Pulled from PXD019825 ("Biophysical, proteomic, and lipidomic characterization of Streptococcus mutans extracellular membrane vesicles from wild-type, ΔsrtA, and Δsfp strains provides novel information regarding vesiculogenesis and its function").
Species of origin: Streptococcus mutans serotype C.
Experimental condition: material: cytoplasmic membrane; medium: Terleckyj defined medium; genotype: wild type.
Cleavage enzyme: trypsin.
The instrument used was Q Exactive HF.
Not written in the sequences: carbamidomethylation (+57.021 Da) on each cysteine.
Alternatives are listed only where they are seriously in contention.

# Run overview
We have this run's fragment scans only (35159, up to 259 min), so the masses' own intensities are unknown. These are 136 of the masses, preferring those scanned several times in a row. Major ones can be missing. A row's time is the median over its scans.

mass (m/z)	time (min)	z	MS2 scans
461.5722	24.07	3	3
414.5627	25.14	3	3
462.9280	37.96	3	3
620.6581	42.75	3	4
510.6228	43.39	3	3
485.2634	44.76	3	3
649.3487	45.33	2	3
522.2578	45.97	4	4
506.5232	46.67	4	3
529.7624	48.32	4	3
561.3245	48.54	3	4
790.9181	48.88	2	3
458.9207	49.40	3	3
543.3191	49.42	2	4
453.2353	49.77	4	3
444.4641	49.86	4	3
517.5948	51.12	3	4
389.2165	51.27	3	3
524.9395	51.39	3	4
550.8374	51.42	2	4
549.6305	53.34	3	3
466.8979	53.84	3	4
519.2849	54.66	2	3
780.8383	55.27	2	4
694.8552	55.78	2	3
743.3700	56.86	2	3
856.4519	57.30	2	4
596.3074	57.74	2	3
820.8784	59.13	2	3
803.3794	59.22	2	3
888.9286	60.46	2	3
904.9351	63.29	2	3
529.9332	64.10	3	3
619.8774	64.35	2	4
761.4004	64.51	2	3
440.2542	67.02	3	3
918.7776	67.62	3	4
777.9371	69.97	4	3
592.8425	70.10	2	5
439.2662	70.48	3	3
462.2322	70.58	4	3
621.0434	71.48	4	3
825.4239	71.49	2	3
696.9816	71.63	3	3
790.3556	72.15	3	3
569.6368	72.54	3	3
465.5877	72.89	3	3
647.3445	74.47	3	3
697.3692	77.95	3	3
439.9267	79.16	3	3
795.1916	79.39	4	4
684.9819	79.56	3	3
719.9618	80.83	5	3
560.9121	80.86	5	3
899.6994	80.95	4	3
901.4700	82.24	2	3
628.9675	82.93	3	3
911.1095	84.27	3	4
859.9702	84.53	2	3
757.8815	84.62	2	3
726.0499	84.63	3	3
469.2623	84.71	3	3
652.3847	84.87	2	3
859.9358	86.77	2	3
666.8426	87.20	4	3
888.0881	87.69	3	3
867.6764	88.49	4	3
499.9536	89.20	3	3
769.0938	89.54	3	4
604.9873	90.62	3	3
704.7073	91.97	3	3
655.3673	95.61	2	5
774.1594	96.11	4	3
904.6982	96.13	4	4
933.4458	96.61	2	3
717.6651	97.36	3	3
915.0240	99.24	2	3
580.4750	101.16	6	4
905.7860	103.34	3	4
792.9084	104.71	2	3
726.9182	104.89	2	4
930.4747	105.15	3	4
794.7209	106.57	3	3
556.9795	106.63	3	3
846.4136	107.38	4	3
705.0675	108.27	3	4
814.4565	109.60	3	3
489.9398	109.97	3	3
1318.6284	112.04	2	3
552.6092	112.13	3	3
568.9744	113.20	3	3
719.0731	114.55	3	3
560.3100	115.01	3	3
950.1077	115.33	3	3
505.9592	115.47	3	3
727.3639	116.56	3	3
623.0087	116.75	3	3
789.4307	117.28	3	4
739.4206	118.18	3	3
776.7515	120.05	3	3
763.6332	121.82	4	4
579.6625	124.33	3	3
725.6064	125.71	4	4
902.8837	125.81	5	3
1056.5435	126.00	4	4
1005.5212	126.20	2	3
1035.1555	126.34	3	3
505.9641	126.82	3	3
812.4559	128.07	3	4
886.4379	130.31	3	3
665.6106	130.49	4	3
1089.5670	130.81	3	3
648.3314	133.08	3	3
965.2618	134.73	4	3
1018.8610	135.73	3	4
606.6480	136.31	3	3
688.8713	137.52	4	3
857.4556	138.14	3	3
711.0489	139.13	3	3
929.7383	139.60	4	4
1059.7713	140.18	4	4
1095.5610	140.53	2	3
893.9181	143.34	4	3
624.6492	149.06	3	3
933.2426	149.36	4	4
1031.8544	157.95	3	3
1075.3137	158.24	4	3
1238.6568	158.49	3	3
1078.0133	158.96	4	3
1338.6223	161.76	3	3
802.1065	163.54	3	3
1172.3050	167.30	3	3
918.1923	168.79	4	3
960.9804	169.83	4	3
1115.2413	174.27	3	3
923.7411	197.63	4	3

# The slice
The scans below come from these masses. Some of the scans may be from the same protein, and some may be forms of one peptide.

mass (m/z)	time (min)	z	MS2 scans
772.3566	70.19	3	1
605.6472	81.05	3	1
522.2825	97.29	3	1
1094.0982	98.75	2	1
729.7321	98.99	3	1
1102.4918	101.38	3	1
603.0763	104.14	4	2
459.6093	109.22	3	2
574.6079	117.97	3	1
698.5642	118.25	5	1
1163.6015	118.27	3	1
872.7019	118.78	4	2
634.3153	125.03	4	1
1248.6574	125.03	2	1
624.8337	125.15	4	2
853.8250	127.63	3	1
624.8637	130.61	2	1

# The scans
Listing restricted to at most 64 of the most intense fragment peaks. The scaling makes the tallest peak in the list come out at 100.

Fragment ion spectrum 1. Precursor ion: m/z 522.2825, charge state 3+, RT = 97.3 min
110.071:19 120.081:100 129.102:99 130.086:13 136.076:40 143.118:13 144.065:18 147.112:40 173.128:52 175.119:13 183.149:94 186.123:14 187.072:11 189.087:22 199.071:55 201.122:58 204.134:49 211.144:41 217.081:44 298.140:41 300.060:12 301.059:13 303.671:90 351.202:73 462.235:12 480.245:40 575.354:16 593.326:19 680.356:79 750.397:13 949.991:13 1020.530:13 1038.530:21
Rank 1: DTVPLSGTLSLEFGK via the M+1 peak
Probability: 99%
From: Peptidoglycan branched peptide synthesis protein MurM (murM, Q8DV07)
Ion assignments:
110.071 19 unknown
120.081 100 Imm-F
129.102 99 y_1-H2O
130.086 13 y_1-NH3
136.076 40 unknown
143.118 13 unknown
144.065 18 unknown
147.112 40 y_1
173.128 52 int. TV-CO
175.119 13 unknown
183.149 94 int. PL-CO
186.123 14 y_2-H2O
187.072 11 unknown
189.087 22 a_2
199.071 55 b_2-H2O
201.122 58 int. TV
204.134 49 y_2
211.144 41 int. PL
217.081 44 b_2
298.140 41 b_3-H2O
300.060 12 unknown
301.059 13 unknown
303.671 90 unknown
351.202 73 y_3
462.235 12 y_4-H2O
480.245 40 y_4
575.354 16 unknown
593.326 19 y_5
680.356 79 y_6
750.397 13 unknown
949.991 13 unknown
1020.530 13 y_10-H2O
1038.530 21 unknown

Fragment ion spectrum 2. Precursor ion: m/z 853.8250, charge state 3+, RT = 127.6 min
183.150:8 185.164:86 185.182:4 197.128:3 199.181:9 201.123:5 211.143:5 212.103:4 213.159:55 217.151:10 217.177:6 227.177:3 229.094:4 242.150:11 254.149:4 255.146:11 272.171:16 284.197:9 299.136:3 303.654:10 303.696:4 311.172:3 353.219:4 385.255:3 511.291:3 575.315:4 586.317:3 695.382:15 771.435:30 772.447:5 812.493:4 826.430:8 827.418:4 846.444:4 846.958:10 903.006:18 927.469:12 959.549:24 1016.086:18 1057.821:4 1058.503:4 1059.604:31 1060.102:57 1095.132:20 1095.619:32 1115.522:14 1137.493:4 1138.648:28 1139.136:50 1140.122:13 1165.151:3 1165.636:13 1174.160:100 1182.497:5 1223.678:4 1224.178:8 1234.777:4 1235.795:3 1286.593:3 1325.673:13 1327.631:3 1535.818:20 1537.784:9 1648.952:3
Rank 1: LVASASILIRPLPLGMTMFYIPR
Probability: 99%
From: Peptidoglycan branched peptide synthesis protein MurM (murM, Q8DV07)
Ion assignments:
183.150 8 int. PL-CO
185.164 86 a_2
185.182 4 unknown
197.128 3 unknown
199.181 9 int. IL-CO
201.123 5 int. SI
211.143 5 int. PL
212.103 4 unknown
213.159 55 b_2
217.151 10 unknown
217.177 6 unknown
227.177 3 int. IL
229.094 4 unknown
242.150 11 unknown
254.149 4 unknown
255.146 11 y_2-NH3
272.171 16 y_2
284.197 9 b_3
299.136 3 unknown
303.654 10 unknown
303.696 4 unknown
311.172 3 unknown
353.219 4 b_4-H2O
385.255 3 y_3
511.291 3 b_6-H2O
575.315 4 unknown
586.317 3 unknown
695.382 15 y_5
771.435 30 unknown
772.447 5 unknown
812.493 4 unknown
826.430 8 y_6
827.418 4 unknown
846.444 4 y_14^2+
846.958 10 unknown
903.006 18 y_15^2+
927.469 12 y_7
959.549 24 y_16^2+
1016.086 18 y_17^2+
1057.821 4 unknown
1058.503 4 y_8
1059.604 31 y_18^2+
1060.102 57 y_18^2+ M+1
1095.132 20 y_19^2+
1095.619 32 unknown
1115.522 14 y_9
1137.493 4 unknown
1138.648 28 y_20^2+
1139.136 50 unknown
1140.122 13 unknown
1165.151 3 y_21-H2O^2+
1165.636 13 y_21-NH3^2+
1174.160 100 y_21^2+
1182.497 5 unknown
1223.678 4 y_22^2+
1224.178 8 y_22^2+ M+1
1234.777 4 b_12
1235.795 3 unknown
1286.593 3 unknown
1325.673 13 y_11
1327.631 3 unknown
1535.818 20 y_13
1537.784 9 unknown
1648.952 3 unknown

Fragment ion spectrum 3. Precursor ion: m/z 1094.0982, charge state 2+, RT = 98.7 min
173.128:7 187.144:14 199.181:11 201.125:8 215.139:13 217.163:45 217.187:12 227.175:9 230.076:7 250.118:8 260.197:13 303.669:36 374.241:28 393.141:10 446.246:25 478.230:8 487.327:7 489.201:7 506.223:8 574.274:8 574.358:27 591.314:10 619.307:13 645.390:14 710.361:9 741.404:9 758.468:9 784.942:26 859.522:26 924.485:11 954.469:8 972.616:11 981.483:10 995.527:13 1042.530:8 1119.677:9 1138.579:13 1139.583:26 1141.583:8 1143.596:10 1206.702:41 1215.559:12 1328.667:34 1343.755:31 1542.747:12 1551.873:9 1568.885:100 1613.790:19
Rank 1: LLDNYPQHSFITLASLNLK
Probability: 99%
From: Peptidoglycan branched peptide synthesis protein MurM (murM, Q8DV07)
Ion assignments:
173.128 7 int. SL-CO
187.144 14 int. IT-CO
199.181 11 a_2
201.125 8 int. SL
215.139 13 int. IT
217.163 45 unknown
217.187 12 unknown
227.175 9 b_2
230.076 7 int. DN
250.118 8 unknown
260.197 13 y_2
303.669 36 unknown
374.241 28 y_3
393.141 10 int. DNY
446.246 25 unknown
478.230 8 unknown
487.327 7 y_4
489.201 7 unknown
506.223 8 int. LDNY
574.274 8 unknown
574.358 27 y_5
591.314 10 a_5
619.307 13 b_5
645.390 14 y_6
710.361 9 int. PQHSFI
741.404 9 unknown
758.468 9 y_7
784.942 26 y_14^2+
859.522 26 y_8
924.485 11 unknown
954.469 8 unknown
972.616 11 y_9
981.483 10 b_8
995.527 13 unknown
1042.530 8 unknown
1119.677 9 y_10
1138.579 13 unknown
1139.583 26 unknown
1141.583 8 unknown
1143.596 10 unknown
1206.702 41 y_11
1215.559 12 b_10
1328.667 34 b_11
1343.755 31 y_12
1542.747 12 unknown
1551.873 9 y_14-NH3
1568.885 100 y_14
1613.790 19 unknown

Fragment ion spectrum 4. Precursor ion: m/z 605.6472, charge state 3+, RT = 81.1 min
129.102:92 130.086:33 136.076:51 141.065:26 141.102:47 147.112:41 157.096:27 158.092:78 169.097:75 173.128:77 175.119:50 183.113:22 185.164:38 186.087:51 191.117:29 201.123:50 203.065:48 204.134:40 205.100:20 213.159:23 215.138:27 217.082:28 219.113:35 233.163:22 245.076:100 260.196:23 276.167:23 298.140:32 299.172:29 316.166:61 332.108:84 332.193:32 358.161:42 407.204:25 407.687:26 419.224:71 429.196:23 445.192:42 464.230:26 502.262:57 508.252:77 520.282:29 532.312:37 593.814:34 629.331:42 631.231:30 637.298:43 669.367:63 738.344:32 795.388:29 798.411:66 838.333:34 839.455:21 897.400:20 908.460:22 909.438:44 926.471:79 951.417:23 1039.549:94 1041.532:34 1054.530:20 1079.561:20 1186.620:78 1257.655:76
Rank 1: LSDEIAFLQEHLSQGK
Probability: 99%
From: Peptidoglycan branched peptide synthesis protein MurM (murM, Q8DV07)
Ion assignments:
129.102 92 y_1-H2O
130.086 33 y_1-NH3
136.076 51 unknown
141.065 26 unknown
141.102 47 unknown
147.112 41 y_1
157.096 27 unknown
158.092 78 unknown
169.097 75 unknown
173.128 77 a_2
175.119 50 unknown
183.113 22 b_2-H2O
185.164 38 unknown
186.087 51 unknown
191.117 29 unknown
201.123 50 b_2
203.065 48 unknown
204.134 40 y_2
205.100 20 unknown
213.159 23 unknown
215.138 27 unknown
217.082 28 unknown
219.113 35 unknown
233.163 22 unknown
245.076 100 unknown
260.196 23 unknown
276.167 23 unknown
298.140 32 b_3-H2O
299.172 29 unknown
316.166 61 unknown
332.108 84 int. SDE
332.193 32 y_3
358.161 42 int. DEI
407.204 25 unknown
407.687 26 unknown
419.224 71 y_4
429.196 23 int. DEIA
445.192 42 b_4
464.230 26 unknown
502.262 57 unknown
508.252 77 int. LQEH
520.282 29 y_9^2+
532.312 37 y_5
593.814 34 y_10^2+
629.331 42 y_11^2+
631.231 30 unknown
637.298 43 unknown
669.367 63 y_6
738.344 32 unknown
795.388 29 unknown
798.411 66 y_7
838.333 34 unknown
839.455 21 unknown
897.400 20 unknown
908.460 22 y_8-H2O
909.438 44 y_8-NH3
926.471 79 y_8
951.417 23 unknown
1039.549 94 y_9
1041.532 34 unknown
1054.530 20 unknown
1079.561 20 unknown
1186.620 78 y_10
1257.655 76 y_11

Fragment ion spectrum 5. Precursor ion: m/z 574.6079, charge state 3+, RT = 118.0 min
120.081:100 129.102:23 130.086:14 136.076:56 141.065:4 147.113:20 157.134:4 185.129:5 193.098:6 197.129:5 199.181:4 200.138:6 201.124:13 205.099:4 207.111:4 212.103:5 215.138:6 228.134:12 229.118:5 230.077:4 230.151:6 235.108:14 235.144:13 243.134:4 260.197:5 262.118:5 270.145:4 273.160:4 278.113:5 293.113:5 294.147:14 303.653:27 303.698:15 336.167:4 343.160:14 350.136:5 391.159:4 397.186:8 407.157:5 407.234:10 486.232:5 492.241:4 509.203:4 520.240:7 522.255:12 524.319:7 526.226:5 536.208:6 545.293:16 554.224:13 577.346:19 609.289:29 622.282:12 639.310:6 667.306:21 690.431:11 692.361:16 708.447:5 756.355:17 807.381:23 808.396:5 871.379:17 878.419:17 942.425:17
Rank 1: FGGYELLADFSDLM(ox)K
Probability: 99%
From: Peptidoglycan branched peptide synthesis protein MurM (murM, Q8DV07)
Ion assignments:
120.081 100 Imm-F
129.102 23 y_1-H2O
130.086 14 y_1-NH3
136.076 56 Imm-Y
141.065 4 unknown
147.113 20 y_1
157.134 4 int. LA-CO
185.129 5 int. LA
193.098 6 unknown
197.129 5 unknown
199.181 4 unknown
200.138 6 unknown
201.124 13 int. DL-CO
205.099 4 b_2
207.111 4 int. FS-CO
212.103 5 unknown
215.138 6 int. EL-CO
228.134 12 unknown
229.118 5 int. DL
230.077 4 unknown
230.151 6 y_2-CH4SO
235.108 14 int. FS
235.144 13 unknown
243.134 4 int. EL
260.197 5 unknown
262.118 5 b_3
270.145 4 unknown
273.160 4 unknown
278.113 5 int. GGY
293.113 5 int. YE
294.147 14 y_2
303.653 27 unknown
303.698 15 unknown
336.167 4 unknown
343.160 14 unknown
350.136 5 int. GYE
391.159 4 unknown
397.186 8 unknown
407.157 5 int. GGYE
407.234 10 y_3
486.232 5 unknown
492.241 4 unknown
509.203 4 unknown
520.240 7 unknown
522.255 12 y_4
524.319 7 unknown
526.226 5 a_5
536.208 6 b_5-H2O
545.293 16 y_5-CH4SO
554.224 13 b_5
577.346 19 unknown
609.289 29 y_5
622.282 12 unknown
639.310 6 a_6
667.306 21 b_6
690.431 11 unknown
692.361 16 y_6-CH4SO
708.447 5 unknown
756.355 17 y_6
807.381 23 y_7-CH4SO
808.396 5 unknown
871.379 17 y_7
878.419 17 y_8-CH4SO
942.425 17 y_8

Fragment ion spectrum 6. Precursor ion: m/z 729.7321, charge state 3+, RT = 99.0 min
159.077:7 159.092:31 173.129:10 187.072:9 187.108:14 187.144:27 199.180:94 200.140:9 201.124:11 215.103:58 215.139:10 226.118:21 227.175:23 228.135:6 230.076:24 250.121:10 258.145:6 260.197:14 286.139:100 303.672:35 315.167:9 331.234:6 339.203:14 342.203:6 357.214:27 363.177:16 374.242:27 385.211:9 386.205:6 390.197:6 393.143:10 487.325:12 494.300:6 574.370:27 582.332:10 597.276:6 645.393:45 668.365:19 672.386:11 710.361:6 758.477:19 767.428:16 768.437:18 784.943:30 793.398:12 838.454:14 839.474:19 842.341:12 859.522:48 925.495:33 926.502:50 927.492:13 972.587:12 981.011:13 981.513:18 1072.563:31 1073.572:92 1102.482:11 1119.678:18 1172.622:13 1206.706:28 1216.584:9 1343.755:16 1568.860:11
The same neutral mass as scan 3, at another charge and at about the same time. The peaks in common include scan 3's y_6, y_7, y_8, y_10, y_11, y_12, y_14 and y_14^2+.
Rank 1: LLDNYPQHSFITLASLNLK
Probability: 99%
From: Peptidoglycan branched peptide synthesis protein MurM (murM, Q8DV07)
Ion assignments:
159.077 7 unknown
159.092 31 unknown
173.129 10 unknown
187.072 9 unknown
187.108 14 unknown
187.144 27 unknown
199.180 94 a_2
200.140 9 unknown
201.124 11 unknown
215.103 58 unknown
215.139 10 unknown
226.118 21 unknown
227.175 23 b_2
228.135 6 unknown
230.076 24 unknown
250.121 10 unknown
258.145 6 unknown
260.197 14 y_2
286.139 100 unknown
303.672 35 unknown
315.167 9 int. SLN
331.234 6 unknown
339.203 14 unknown
342.203 6 b_3
357.214 27 y_3-NH3
363.177 16 int. PQH
374.242 27 y_3
385.211 9 unknown
386.205 6 int. ASLN
390.197 6 unknown
393.143 10 int. DNY
487.325 12 y_4
494.300 6 unknown
574.370 27 unknown
582.332 10 unknown
597.276 6 int. PQHSF
645.393 45 y_6
668.365 19 unknown
672.386 11 y_12^2+
710.361 6 int. PQHSFI
758.477 19 y_7
767.428 16 unknown
768.437 18 unknown
784.943 30 y_14^2+
793.398 12 unknown
838.454 14 unknown
839.474 19 unknown
842.341 12 unknown
859.522 48 y_8
925.495 33 unknown
926.502 50 unknown
927.492 13 unknown
972.587 12 unknown
981.011 13 y_17^2+
981.513 18 y_17^2+ M+1
1072.563 31 unknown
1073.572 92 unknown
1102.482 11 unknown
1119.678 18 y_10
1172.622 13 unknown
1206.706 28 y_11
1216.584 9 unknown
1343.755 16 y_12
1568.860 11 y_14

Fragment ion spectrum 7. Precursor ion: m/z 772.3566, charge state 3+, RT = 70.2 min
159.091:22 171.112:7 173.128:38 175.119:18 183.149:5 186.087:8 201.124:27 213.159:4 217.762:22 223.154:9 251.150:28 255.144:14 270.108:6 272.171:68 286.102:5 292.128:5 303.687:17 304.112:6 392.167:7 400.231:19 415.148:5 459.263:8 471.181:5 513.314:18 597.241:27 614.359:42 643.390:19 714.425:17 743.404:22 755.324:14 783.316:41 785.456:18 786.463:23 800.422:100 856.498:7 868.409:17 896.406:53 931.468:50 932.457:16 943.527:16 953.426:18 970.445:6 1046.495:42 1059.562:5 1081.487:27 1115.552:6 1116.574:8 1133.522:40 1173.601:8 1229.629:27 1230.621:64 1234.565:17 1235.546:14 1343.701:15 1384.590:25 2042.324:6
Rank 1: HLGCEWLGQTSDMGETIQPR
Probability: 99%
From: Peptidoglycan branched peptide synthesis protein MurM (murM, Q8DV07)
Ion assignments:
159.091 22 Imm-W
171.112 7 int. LG
173.128 38 unknown
175.119 18 y_1
183.149 5 unknown
186.087 8 int. GQ
201.124 27 unknown
213.159 4 unknown
217.762 22 unknown
223.154 9 a_2
251.150 28 b_2
255.144 14 y_2-NH3
270.108 6 unknown
272.171 68 y_2
286.102 5 int. TSD-H2O
292.128 5 unknown
303.687 17 unknown
304.112 6 int. TSD
392.167 7 b_6^2+
400.231 19 y_3
415.148 5 unknown
459.263 8 unknown
471.181 5 unknown
513.314 18 y_4
597.241 27 b_5
614.359 42 y_5
643.390 19 unknown
714.425 17 unknown
743.404 22 y_6
755.324 14 a_6
783.316 41 b_6
785.456 18 unknown
786.463 23 unknown
800.422 100 y_7
856.498 7 unknown
868.409 17 a_7
896.406 53 b_7
931.468 50 y_8
932.457 16 unknown
943.527 16 unknown
953.426 18 b_8
970.445 6 unknown
1046.495 42 y_9
1059.562 5 unknown
1081.487 27 b_9
1115.552 6 unknown
1116.574 8 unknown
1133.522 40 y_10
1173.601 8 unknown
1229.629 27 unknown
1230.621 64 unknown
1234.565 17 y_11
1235.546 14 unknown
1343.701 15 unknown
1384.590 25 b_12
2042.324 6 unknown
Looks chimeric with: SIIGGGDSAAAAINLGR (2+, m/z 771.92): 201.124 -> b_2; 459.263 -> y_4; 643.390 -> y_6; 714.425 -> y_7; 785.456 -> y_8; 856.498 -> y_9; 943.527 -> y_10

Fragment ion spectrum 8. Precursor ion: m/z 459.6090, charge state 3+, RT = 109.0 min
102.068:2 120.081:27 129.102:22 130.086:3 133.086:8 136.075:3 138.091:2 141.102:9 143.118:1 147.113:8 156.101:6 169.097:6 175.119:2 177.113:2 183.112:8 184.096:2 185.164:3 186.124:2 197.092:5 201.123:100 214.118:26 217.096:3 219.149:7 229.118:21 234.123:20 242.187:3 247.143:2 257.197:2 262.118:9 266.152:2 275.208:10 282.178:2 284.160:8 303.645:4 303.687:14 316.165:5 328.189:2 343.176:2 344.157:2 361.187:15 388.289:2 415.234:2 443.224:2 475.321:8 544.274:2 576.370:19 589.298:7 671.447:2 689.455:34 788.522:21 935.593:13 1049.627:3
Rank 1: DLVNFVLTSLKK
Probability: 99%
From: Peptidoglycan branched peptide synthesis protein MurM (murM, Q8DV07)
Ion assignments:
102.068 2 unknown
120.081 27 Imm-F
129.102 22 y_1-H2O
130.086 3 y_1-NH3
133.086 8 unknown
136.075 3 unknown
138.091 2 unknown
141.102 9 unknown
143.118 1 unknown
147.113 8 y_1
156.101 6 unknown
169.097 6 unknown
175.119 2 unknown
177.113 2 unknown
183.112 8 unknown
184.096 2 unknown
185.164 3 unknown
186.124 2 int. VN-CO
197.092 5 unknown
201.123 100 a_2
214.118 26 int. VN
217.096 3 unknown
219.149 7 int. FV-CO
229.118 21 b_2
234.123 20 int. NF-CO
242.187 3 int. LK
247.143 2 int. FV
257.197 2 y_2-H2O
262.118 9 int. NF
266.152 2 unknown
275.208 10 y_2
282.178 2 unknown
284.160 8 unknown
303.645 4 unknown
303.687 14 unknown
316.165 5 unknown
328.189 2 b_3
343.176 2 unknown
344.157 2 unknown
361.187 15 int. VNF
388.289 2 y_3
415.234 2 unknown
443.224 2 unknown
475.321 8 y_4
544.274 2 unknown
576.370 19 y_5
589.298 7 b_5
671.447 2 y_6-H2O
689.455 34 y_6
788.522 21 y_7
935.593 13 y_8
1049.627 3 y_9

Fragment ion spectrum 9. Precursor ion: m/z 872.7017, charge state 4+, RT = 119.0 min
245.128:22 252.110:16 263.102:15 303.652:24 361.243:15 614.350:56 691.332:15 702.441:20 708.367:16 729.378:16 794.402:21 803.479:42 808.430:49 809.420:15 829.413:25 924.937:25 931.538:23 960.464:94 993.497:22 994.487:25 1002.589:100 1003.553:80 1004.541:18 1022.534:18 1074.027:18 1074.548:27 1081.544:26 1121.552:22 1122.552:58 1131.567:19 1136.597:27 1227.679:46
Rank 1: FDPFILLNHHQIDEEAINNPQAQTIIDTLK
Probability: 90%
From: Peptidoglycan branched peptide synthesis protein MurM (murM, Q8DV07)
Ion assignments:
245.128 22 int. PF
252.110 16 int. NH
263.102 15 b_2
303.652 24 unknown
361.243 15 y_3
614.350 56 y_11^2+
691.332 15 unknown
702.441 20 y_6
708.367 16 unknown
729.378 16 b_12-H2O^2+
794.402 21 unknown
803.479 42 y_7
808.430 49 unknown
809.420 15 unknown
829.413 25 b_21^3+
924.937 25 b_15^2+
931.538 23 y_8
960.464 94 b_16^2+
993.497 22 unknown
994.487 25 unknown
1002.589 100 y_9
1003.553 80 unknown
1004.541 18 unknown
1022.534 18 unknown
1074.027 18 b_18^2+
1074.548 27 unknown
1081.544 26 unknown
1121.552 22 unknown
1122.552 58 b_19-NH3^2+
1131.567 19 unknown
1136.597 27 unknown
1227.679 46 y_11

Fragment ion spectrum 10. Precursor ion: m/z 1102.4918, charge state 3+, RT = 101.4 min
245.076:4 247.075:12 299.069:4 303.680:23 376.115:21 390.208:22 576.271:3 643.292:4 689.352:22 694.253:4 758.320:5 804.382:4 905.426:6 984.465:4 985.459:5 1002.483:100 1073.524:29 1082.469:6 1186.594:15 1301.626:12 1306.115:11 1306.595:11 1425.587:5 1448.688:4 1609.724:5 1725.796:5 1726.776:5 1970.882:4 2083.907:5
Rank 1: no reliable match

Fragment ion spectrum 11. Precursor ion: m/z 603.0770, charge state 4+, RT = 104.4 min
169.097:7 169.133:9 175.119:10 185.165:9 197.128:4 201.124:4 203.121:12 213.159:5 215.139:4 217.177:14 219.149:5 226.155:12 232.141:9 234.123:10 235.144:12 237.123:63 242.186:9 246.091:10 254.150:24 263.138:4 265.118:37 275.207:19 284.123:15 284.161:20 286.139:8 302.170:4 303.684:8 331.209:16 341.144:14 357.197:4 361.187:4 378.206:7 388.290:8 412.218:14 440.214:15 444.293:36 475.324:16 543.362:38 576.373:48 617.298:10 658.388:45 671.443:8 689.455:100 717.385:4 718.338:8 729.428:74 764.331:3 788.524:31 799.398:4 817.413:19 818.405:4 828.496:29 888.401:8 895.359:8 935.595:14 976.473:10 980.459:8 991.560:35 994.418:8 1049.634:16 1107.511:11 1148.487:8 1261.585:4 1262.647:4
Compared with scan 8, this peptide measures about 1032.47 Da heavier. Shared peaks include that scan's y_2, y_3, y_4, y_5, y_6, y_7, y_8 and y_9. Shifted by that mass: scan 8's b_2 to 1261.585 (b_11 here).
Rank 1: GPVMNYQDKDLVNFVLTSLKK
Probability: 99%
From: Peptidoglycan branched peptide synthesis protein MurM (murM, Q8DV07)
Ion assignments:
169.097 7 unknown
169.133 9 unknown
175.119 10 unknown
185.165 9 unknown
197.128 4 unknown
201.124 4 unknown
203.121 12 unknown
213.159 5 unknown
215.139 4 unknown
217.177 14 unknown
219.149 5 unknown
226.155 12 a_3
232.141 9 unknown
234.123 10 unknown
235.144 12 unknown
237.123 63 unknown
242.186 9 unknown
246.091 10 unknown
254.150 24 b_3
263.138 4 unknown
265.118 37 unknown
275.207 19 y_2
284.123 15 unknown
284.161 20 int. LTS-H2O
286.139 8 unknown
302.170 4 int. LTS
303.684 8 unknown
331.209 16 unknown
341.144 14 unknown
357.197 4 unknown
361.187 4 int. VNF
378.206 7 unknown
388.290 8 y_3
412.218 14 unknown
440.214 15 unknown
444.293 36 unknown
475.324 16 y_4
543.362 38 unknown
576.373 48 y_5
617.298 10 unknown
658.388 45 unknown
671.443 8 y_6-H2O
689.455 100 y_6
717.385 4 unknown
718.338 8 unknown
729.428 74 unknown
764.331 3 unknown
788.524 31 y_7
799.398 4 unknown
817.413 19 unknown
818.405 4 unknown
828.496 29 unknown
888.401 8 unknown
895.359 8 unknown
935.595 14 y_8
976.473 10 unknown
980.459 8 unknown
991.560 35 unknown
994.418 8 unknown
1049.634 16 y_9
1107.511 11 unknown
1148.487 8 unknown
1261.585 4 b_11
1262.647 4 unknown
Looks chimeric with: TYLPADGVYVADVIVGR (3+, m/z 603.32): 175.119 -> y_1; 232.141 -> y_2; 265.118 -> b_2; 331.209 -> y_3; 444.293 -> y_4; 543.362 -> y_5; 658.388 -> y_6; 718.338 -> b_7; 729.428 -> y_7; 817.413 -> b_8; 828.496 -> y_8; 991.560 -> y_9

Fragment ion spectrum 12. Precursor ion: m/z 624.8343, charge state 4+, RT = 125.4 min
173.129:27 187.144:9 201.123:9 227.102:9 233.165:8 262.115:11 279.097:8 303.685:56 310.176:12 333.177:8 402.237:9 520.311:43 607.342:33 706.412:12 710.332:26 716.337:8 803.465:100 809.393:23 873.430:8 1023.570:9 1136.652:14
Rank 1: FKPEIEEFIGEFNLPVSPLYK
Probability: 90%
From: Peptidoglycan branched peptide synthesis protein MurM (murM, Q8DV07)
Ion assignments:
173.129 27 unknown
187.144 9 unknown
201.123 9 unknown
227.102 9 int. PE
233.165 8 unknown
262.115 11 unknown
279.097 8 unknown
303.685 56 unknown
310.176 12 y_2
333.177 8 unknown
402.237 9 y_7^2+
520.311 43 y_4
607.342 33 y_5
706.412 12 y_6
710.332 26 unknown
716.337 8 unknown
803.465 100 y_7
809.393 23 unknown
873.430 8 b_7
1023.570 9 unknown
1136.652 14 unknown

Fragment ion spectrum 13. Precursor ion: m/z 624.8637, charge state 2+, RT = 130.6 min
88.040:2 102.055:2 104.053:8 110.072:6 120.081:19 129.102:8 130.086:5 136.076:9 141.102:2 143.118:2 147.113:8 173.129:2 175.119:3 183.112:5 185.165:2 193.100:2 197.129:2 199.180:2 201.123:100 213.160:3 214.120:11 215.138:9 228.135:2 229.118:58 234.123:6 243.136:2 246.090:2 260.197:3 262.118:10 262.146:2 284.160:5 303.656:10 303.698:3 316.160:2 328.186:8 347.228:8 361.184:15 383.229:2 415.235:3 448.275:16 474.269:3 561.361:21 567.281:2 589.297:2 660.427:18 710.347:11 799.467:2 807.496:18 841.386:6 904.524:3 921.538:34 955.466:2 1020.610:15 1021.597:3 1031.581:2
Against scan 8, the neutral mass is about 128.09 Da lighter. Shared peaks include scan 8's b_2, b_3, b_5 and y_1. Shifted by that mass: that scan's y_3 to 260.197 (y_2 here), y_4 to 347.228 (y_3 here), y_5 to 448.275 (y_4 here), y_6 to 561.361 (y_5 here), y_7 to 660.427 (y_6 here).
Rank 1: DLVNFVLTSLK
Probability: 99%
From: Peptidoglycan branched peptide synthesis protein MurM (murM, Q8DV07)
Ion assignments:
88.040 2 a_1
102.055 2 unknown
104.053 8 unknown
110.072 6 unknown
120.081 19 Imm-F
129.102 8 y_1-H2O
130.086 5 y_1-NH3
136.076 9 unknown
141.102 2 unknown
143.118 2 unknown
147.113 8 y_1
173.129 2 unknown
175.119 3 unknown
183.112 5 unknown
185.165 2 int. LV-CO
193.100 2 unknown
197.129 2 int. LT-H2O
199.180 2 unknown
201.123 100 a_2
213.160 3 int. LV
214.120 11 int. VN
215.138 9 int. LT
228.135 2 unknown
229.118 58 b_2
234.123 6 int. NF-CO
243.136 2 unknown
246.090 2 unknown
260.197 3 y_2
262.118 10 int. NF
262.146 2 unknown
284.160 5 unknown
303.656 10 unknown
303.698 3 unknown
316.160 2 unknown
328.186 8 b_3
347.228 8 y_3
361.184 15 int. VNF
383.229 2 unknown
415.235 3 unknown
448.275 16 y_4
474.269 3 int. LVNF
561.361 21 y_5
567.281 2 unknown
589.297 2 b_5
660.427 18 y_6
710.347 11 unknown
799.467 2 unknown
807.496 18 y_7
841.386 6 unknown
904.524 3 unknown
921.538 34 y_8
955.466 2 unknown
1020.610 15 y_9
1021.597 3 unknown
1031.581 2 unknown

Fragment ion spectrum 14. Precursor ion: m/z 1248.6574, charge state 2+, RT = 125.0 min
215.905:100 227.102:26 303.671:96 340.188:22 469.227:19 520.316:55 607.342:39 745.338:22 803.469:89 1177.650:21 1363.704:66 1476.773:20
The same neutral mass as scan 12, in a different charge state and at about the same time. The peaks in common include that scan's y_4, y_5 and y_7.
Rank 1: FKPEIEEFIGEFNLPVSPLYK
Probability: 90%
From: Peptidoglycan branched peptide synthesis protein MurM (murM, Q8DV07)
Ion assignments:
215.905 100 unknown
227.102 26 int. PE
303.671 96 unknown
340.188 22 int. PEI
469.227 19 int. PEIE
520.316 55 y_4
607.342 39 y_5
745.338 22 int. PEIEEF
803.469 89 y_7
1177.650 21 y_10
1363.704 66 y_12
1476.773 20 unknown

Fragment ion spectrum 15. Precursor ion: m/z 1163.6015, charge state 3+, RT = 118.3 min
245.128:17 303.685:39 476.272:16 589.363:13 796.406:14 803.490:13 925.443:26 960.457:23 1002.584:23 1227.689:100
Rank 1: FDPFILLNHHQIDEEAINNPQAQTIIDTLK via the M+1 peak
Probability: 35%
Not ruled out: FDPFILLN(deam)HHQIDEEAINNPQAQTIIDTLK [20%]; none of these [45%]
Deamidation and a 13C precursor both add about 1 Da.
From: Peptidoglycan branched peptide synthesis protein MurM (murM, Q8DV07), if the peptide is right
Ion assignments (best match):
245.128 17 int. PF
303.685 39 unknown
476.272 16 y_4
589.363 13 y_5
796.406 14 unknown
803.490 13 y_7
925.443 26 unknown
960.457 23 b_16^2+
1002.584 23 y_9
1227.689 100 y_11

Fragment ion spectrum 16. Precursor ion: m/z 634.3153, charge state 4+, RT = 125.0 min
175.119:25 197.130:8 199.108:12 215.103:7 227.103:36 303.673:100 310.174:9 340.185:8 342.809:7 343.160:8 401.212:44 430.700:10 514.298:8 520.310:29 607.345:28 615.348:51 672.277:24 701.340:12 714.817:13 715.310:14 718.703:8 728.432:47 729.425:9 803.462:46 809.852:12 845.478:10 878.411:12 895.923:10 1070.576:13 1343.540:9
Rank 1: FKPEIEEFIGEFNLPVSPLYK with a calcium ion in place of two protons (+37.947 Da); the site is not settled
Probability: 40%
Not ruled out: none of these [60%]
From: Peptidoglycan branched peptide synthesis protein MurM (murM, Q8DV07), if the peptide is right
Ion assignments:
175.119 25 unknown
197.130 8 unknown
199.108 12 unknown
215.103 7 unknown
227.103 36 unknown
303.673 100 unknown
310.174 9 y_2
340.185 8 int. PEI
342.809 7 unknown
343.160 8 unknown
401.212 44 unknown
430.700 10 unknown
514.298 8 unknown
520.310 29 y_4
607.345 28 y_5
615.348 51 b_5
672.277 24 unknown
701.340 12 y_12^2+
714.817 13 unknown
715.310 14 unknown
718.703 8 unknown
728.432 47 unknown
729.425 9 unknown
803.462 46 y_7
809.852 12 b_13^2+
845.478 10 unknown
878.411 12 unknown
895.923 10 y_15^2+
1070.576 13 unknown
1343.540 9 unknown

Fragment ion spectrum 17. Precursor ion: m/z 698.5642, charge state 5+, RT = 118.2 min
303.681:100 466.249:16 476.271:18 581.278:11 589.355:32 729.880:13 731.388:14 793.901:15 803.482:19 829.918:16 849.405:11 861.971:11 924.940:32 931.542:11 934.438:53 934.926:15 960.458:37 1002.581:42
Rank 1: FDPFILLNHHQIDEEAINNPQAQTIIDTLK via the M+1 peak
Probability: 55%
Not ruled out: none of these [45%]
From: Peptidoglycan branched peptide synthesis protein MurM (murM, Q8DV07), if the peptide is right
Ion assignments:
303.681 100 unknown
466.249 16 unknown
476.271 18 y_4
581.278 11 unknown
589.355 32 y_5
729.880 13 b_12-NH3^2+
731.388 14 unknown
793.901 15 unknown
803.482 19 y_7
829.918 16 unknown
849.405 11 unknown
861.971 11 unknown
924.940 32 b_15^2+
931.542 11 y_8
934.438 53 unknown
934.926 15 unknown
960.458 37 b_16^2+
1002.581 42 y_9

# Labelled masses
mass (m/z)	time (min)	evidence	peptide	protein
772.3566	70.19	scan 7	HLGCEWLGQTSDMGETIQPR	murM
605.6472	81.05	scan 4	LSDEIAFLQEHLSQGK	murM
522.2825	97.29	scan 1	DTVPLSGTLSLEFGK via the M+1 peak	murM
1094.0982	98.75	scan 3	LLDNYPQHSFITLASLNLK	murM
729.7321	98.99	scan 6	LLDNYPQHSFITLASLNLK	murM
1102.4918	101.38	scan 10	unknown	-
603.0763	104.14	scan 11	GPVMNYQDKDLVNFVLTSLKK	murM
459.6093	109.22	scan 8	DLVNFVLTSLKK	murM
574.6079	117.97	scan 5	FGGYELLADFSDLM(ox)K	murM
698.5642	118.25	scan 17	FDPFILLNHHQIDEEAINNPQAQTIIDTLK via the M+1 peak (uncertain)	murM, if the peptide is right
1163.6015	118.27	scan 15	FDPFILLNHHQIDEEAINNPQAQTIIDTLK via the M+1 peak (only a guess)	murM, if the peptide is right
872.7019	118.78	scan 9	FDPFILLNHHQIDEEAINNPQAQTIIDTLK	murM
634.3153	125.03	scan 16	FKPEIEEFIGEFNLPVSPLYK with a calcium ion in place of two protons (+37.947 Da) (unlocalised) (only a guess)	murM, if the peptide is right
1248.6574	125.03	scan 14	FKPEIEEFIGEFNLPVSPLYK	murM
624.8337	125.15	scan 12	FKPEIEEFIGEFNLPVSPLYK	murM
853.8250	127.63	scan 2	LVASASILIRPLPLGMTMFYIPR	murM
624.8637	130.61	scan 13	DLVNFVLTSLK	murM

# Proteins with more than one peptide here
- Scans 1, 2, 3, 4, 5, 6, 7, 8, 9, 11, 12, 13 and 14: 11 peptides of Peptidoglycan branched peptide synthesis protein MurM (murM, Q8DV07). These scans cover residues 51-94, 106-155, 190-204, 223-241, 280-310 and 368-388 of its 404 residues. Scans 15, 16 and 17 may belong here too.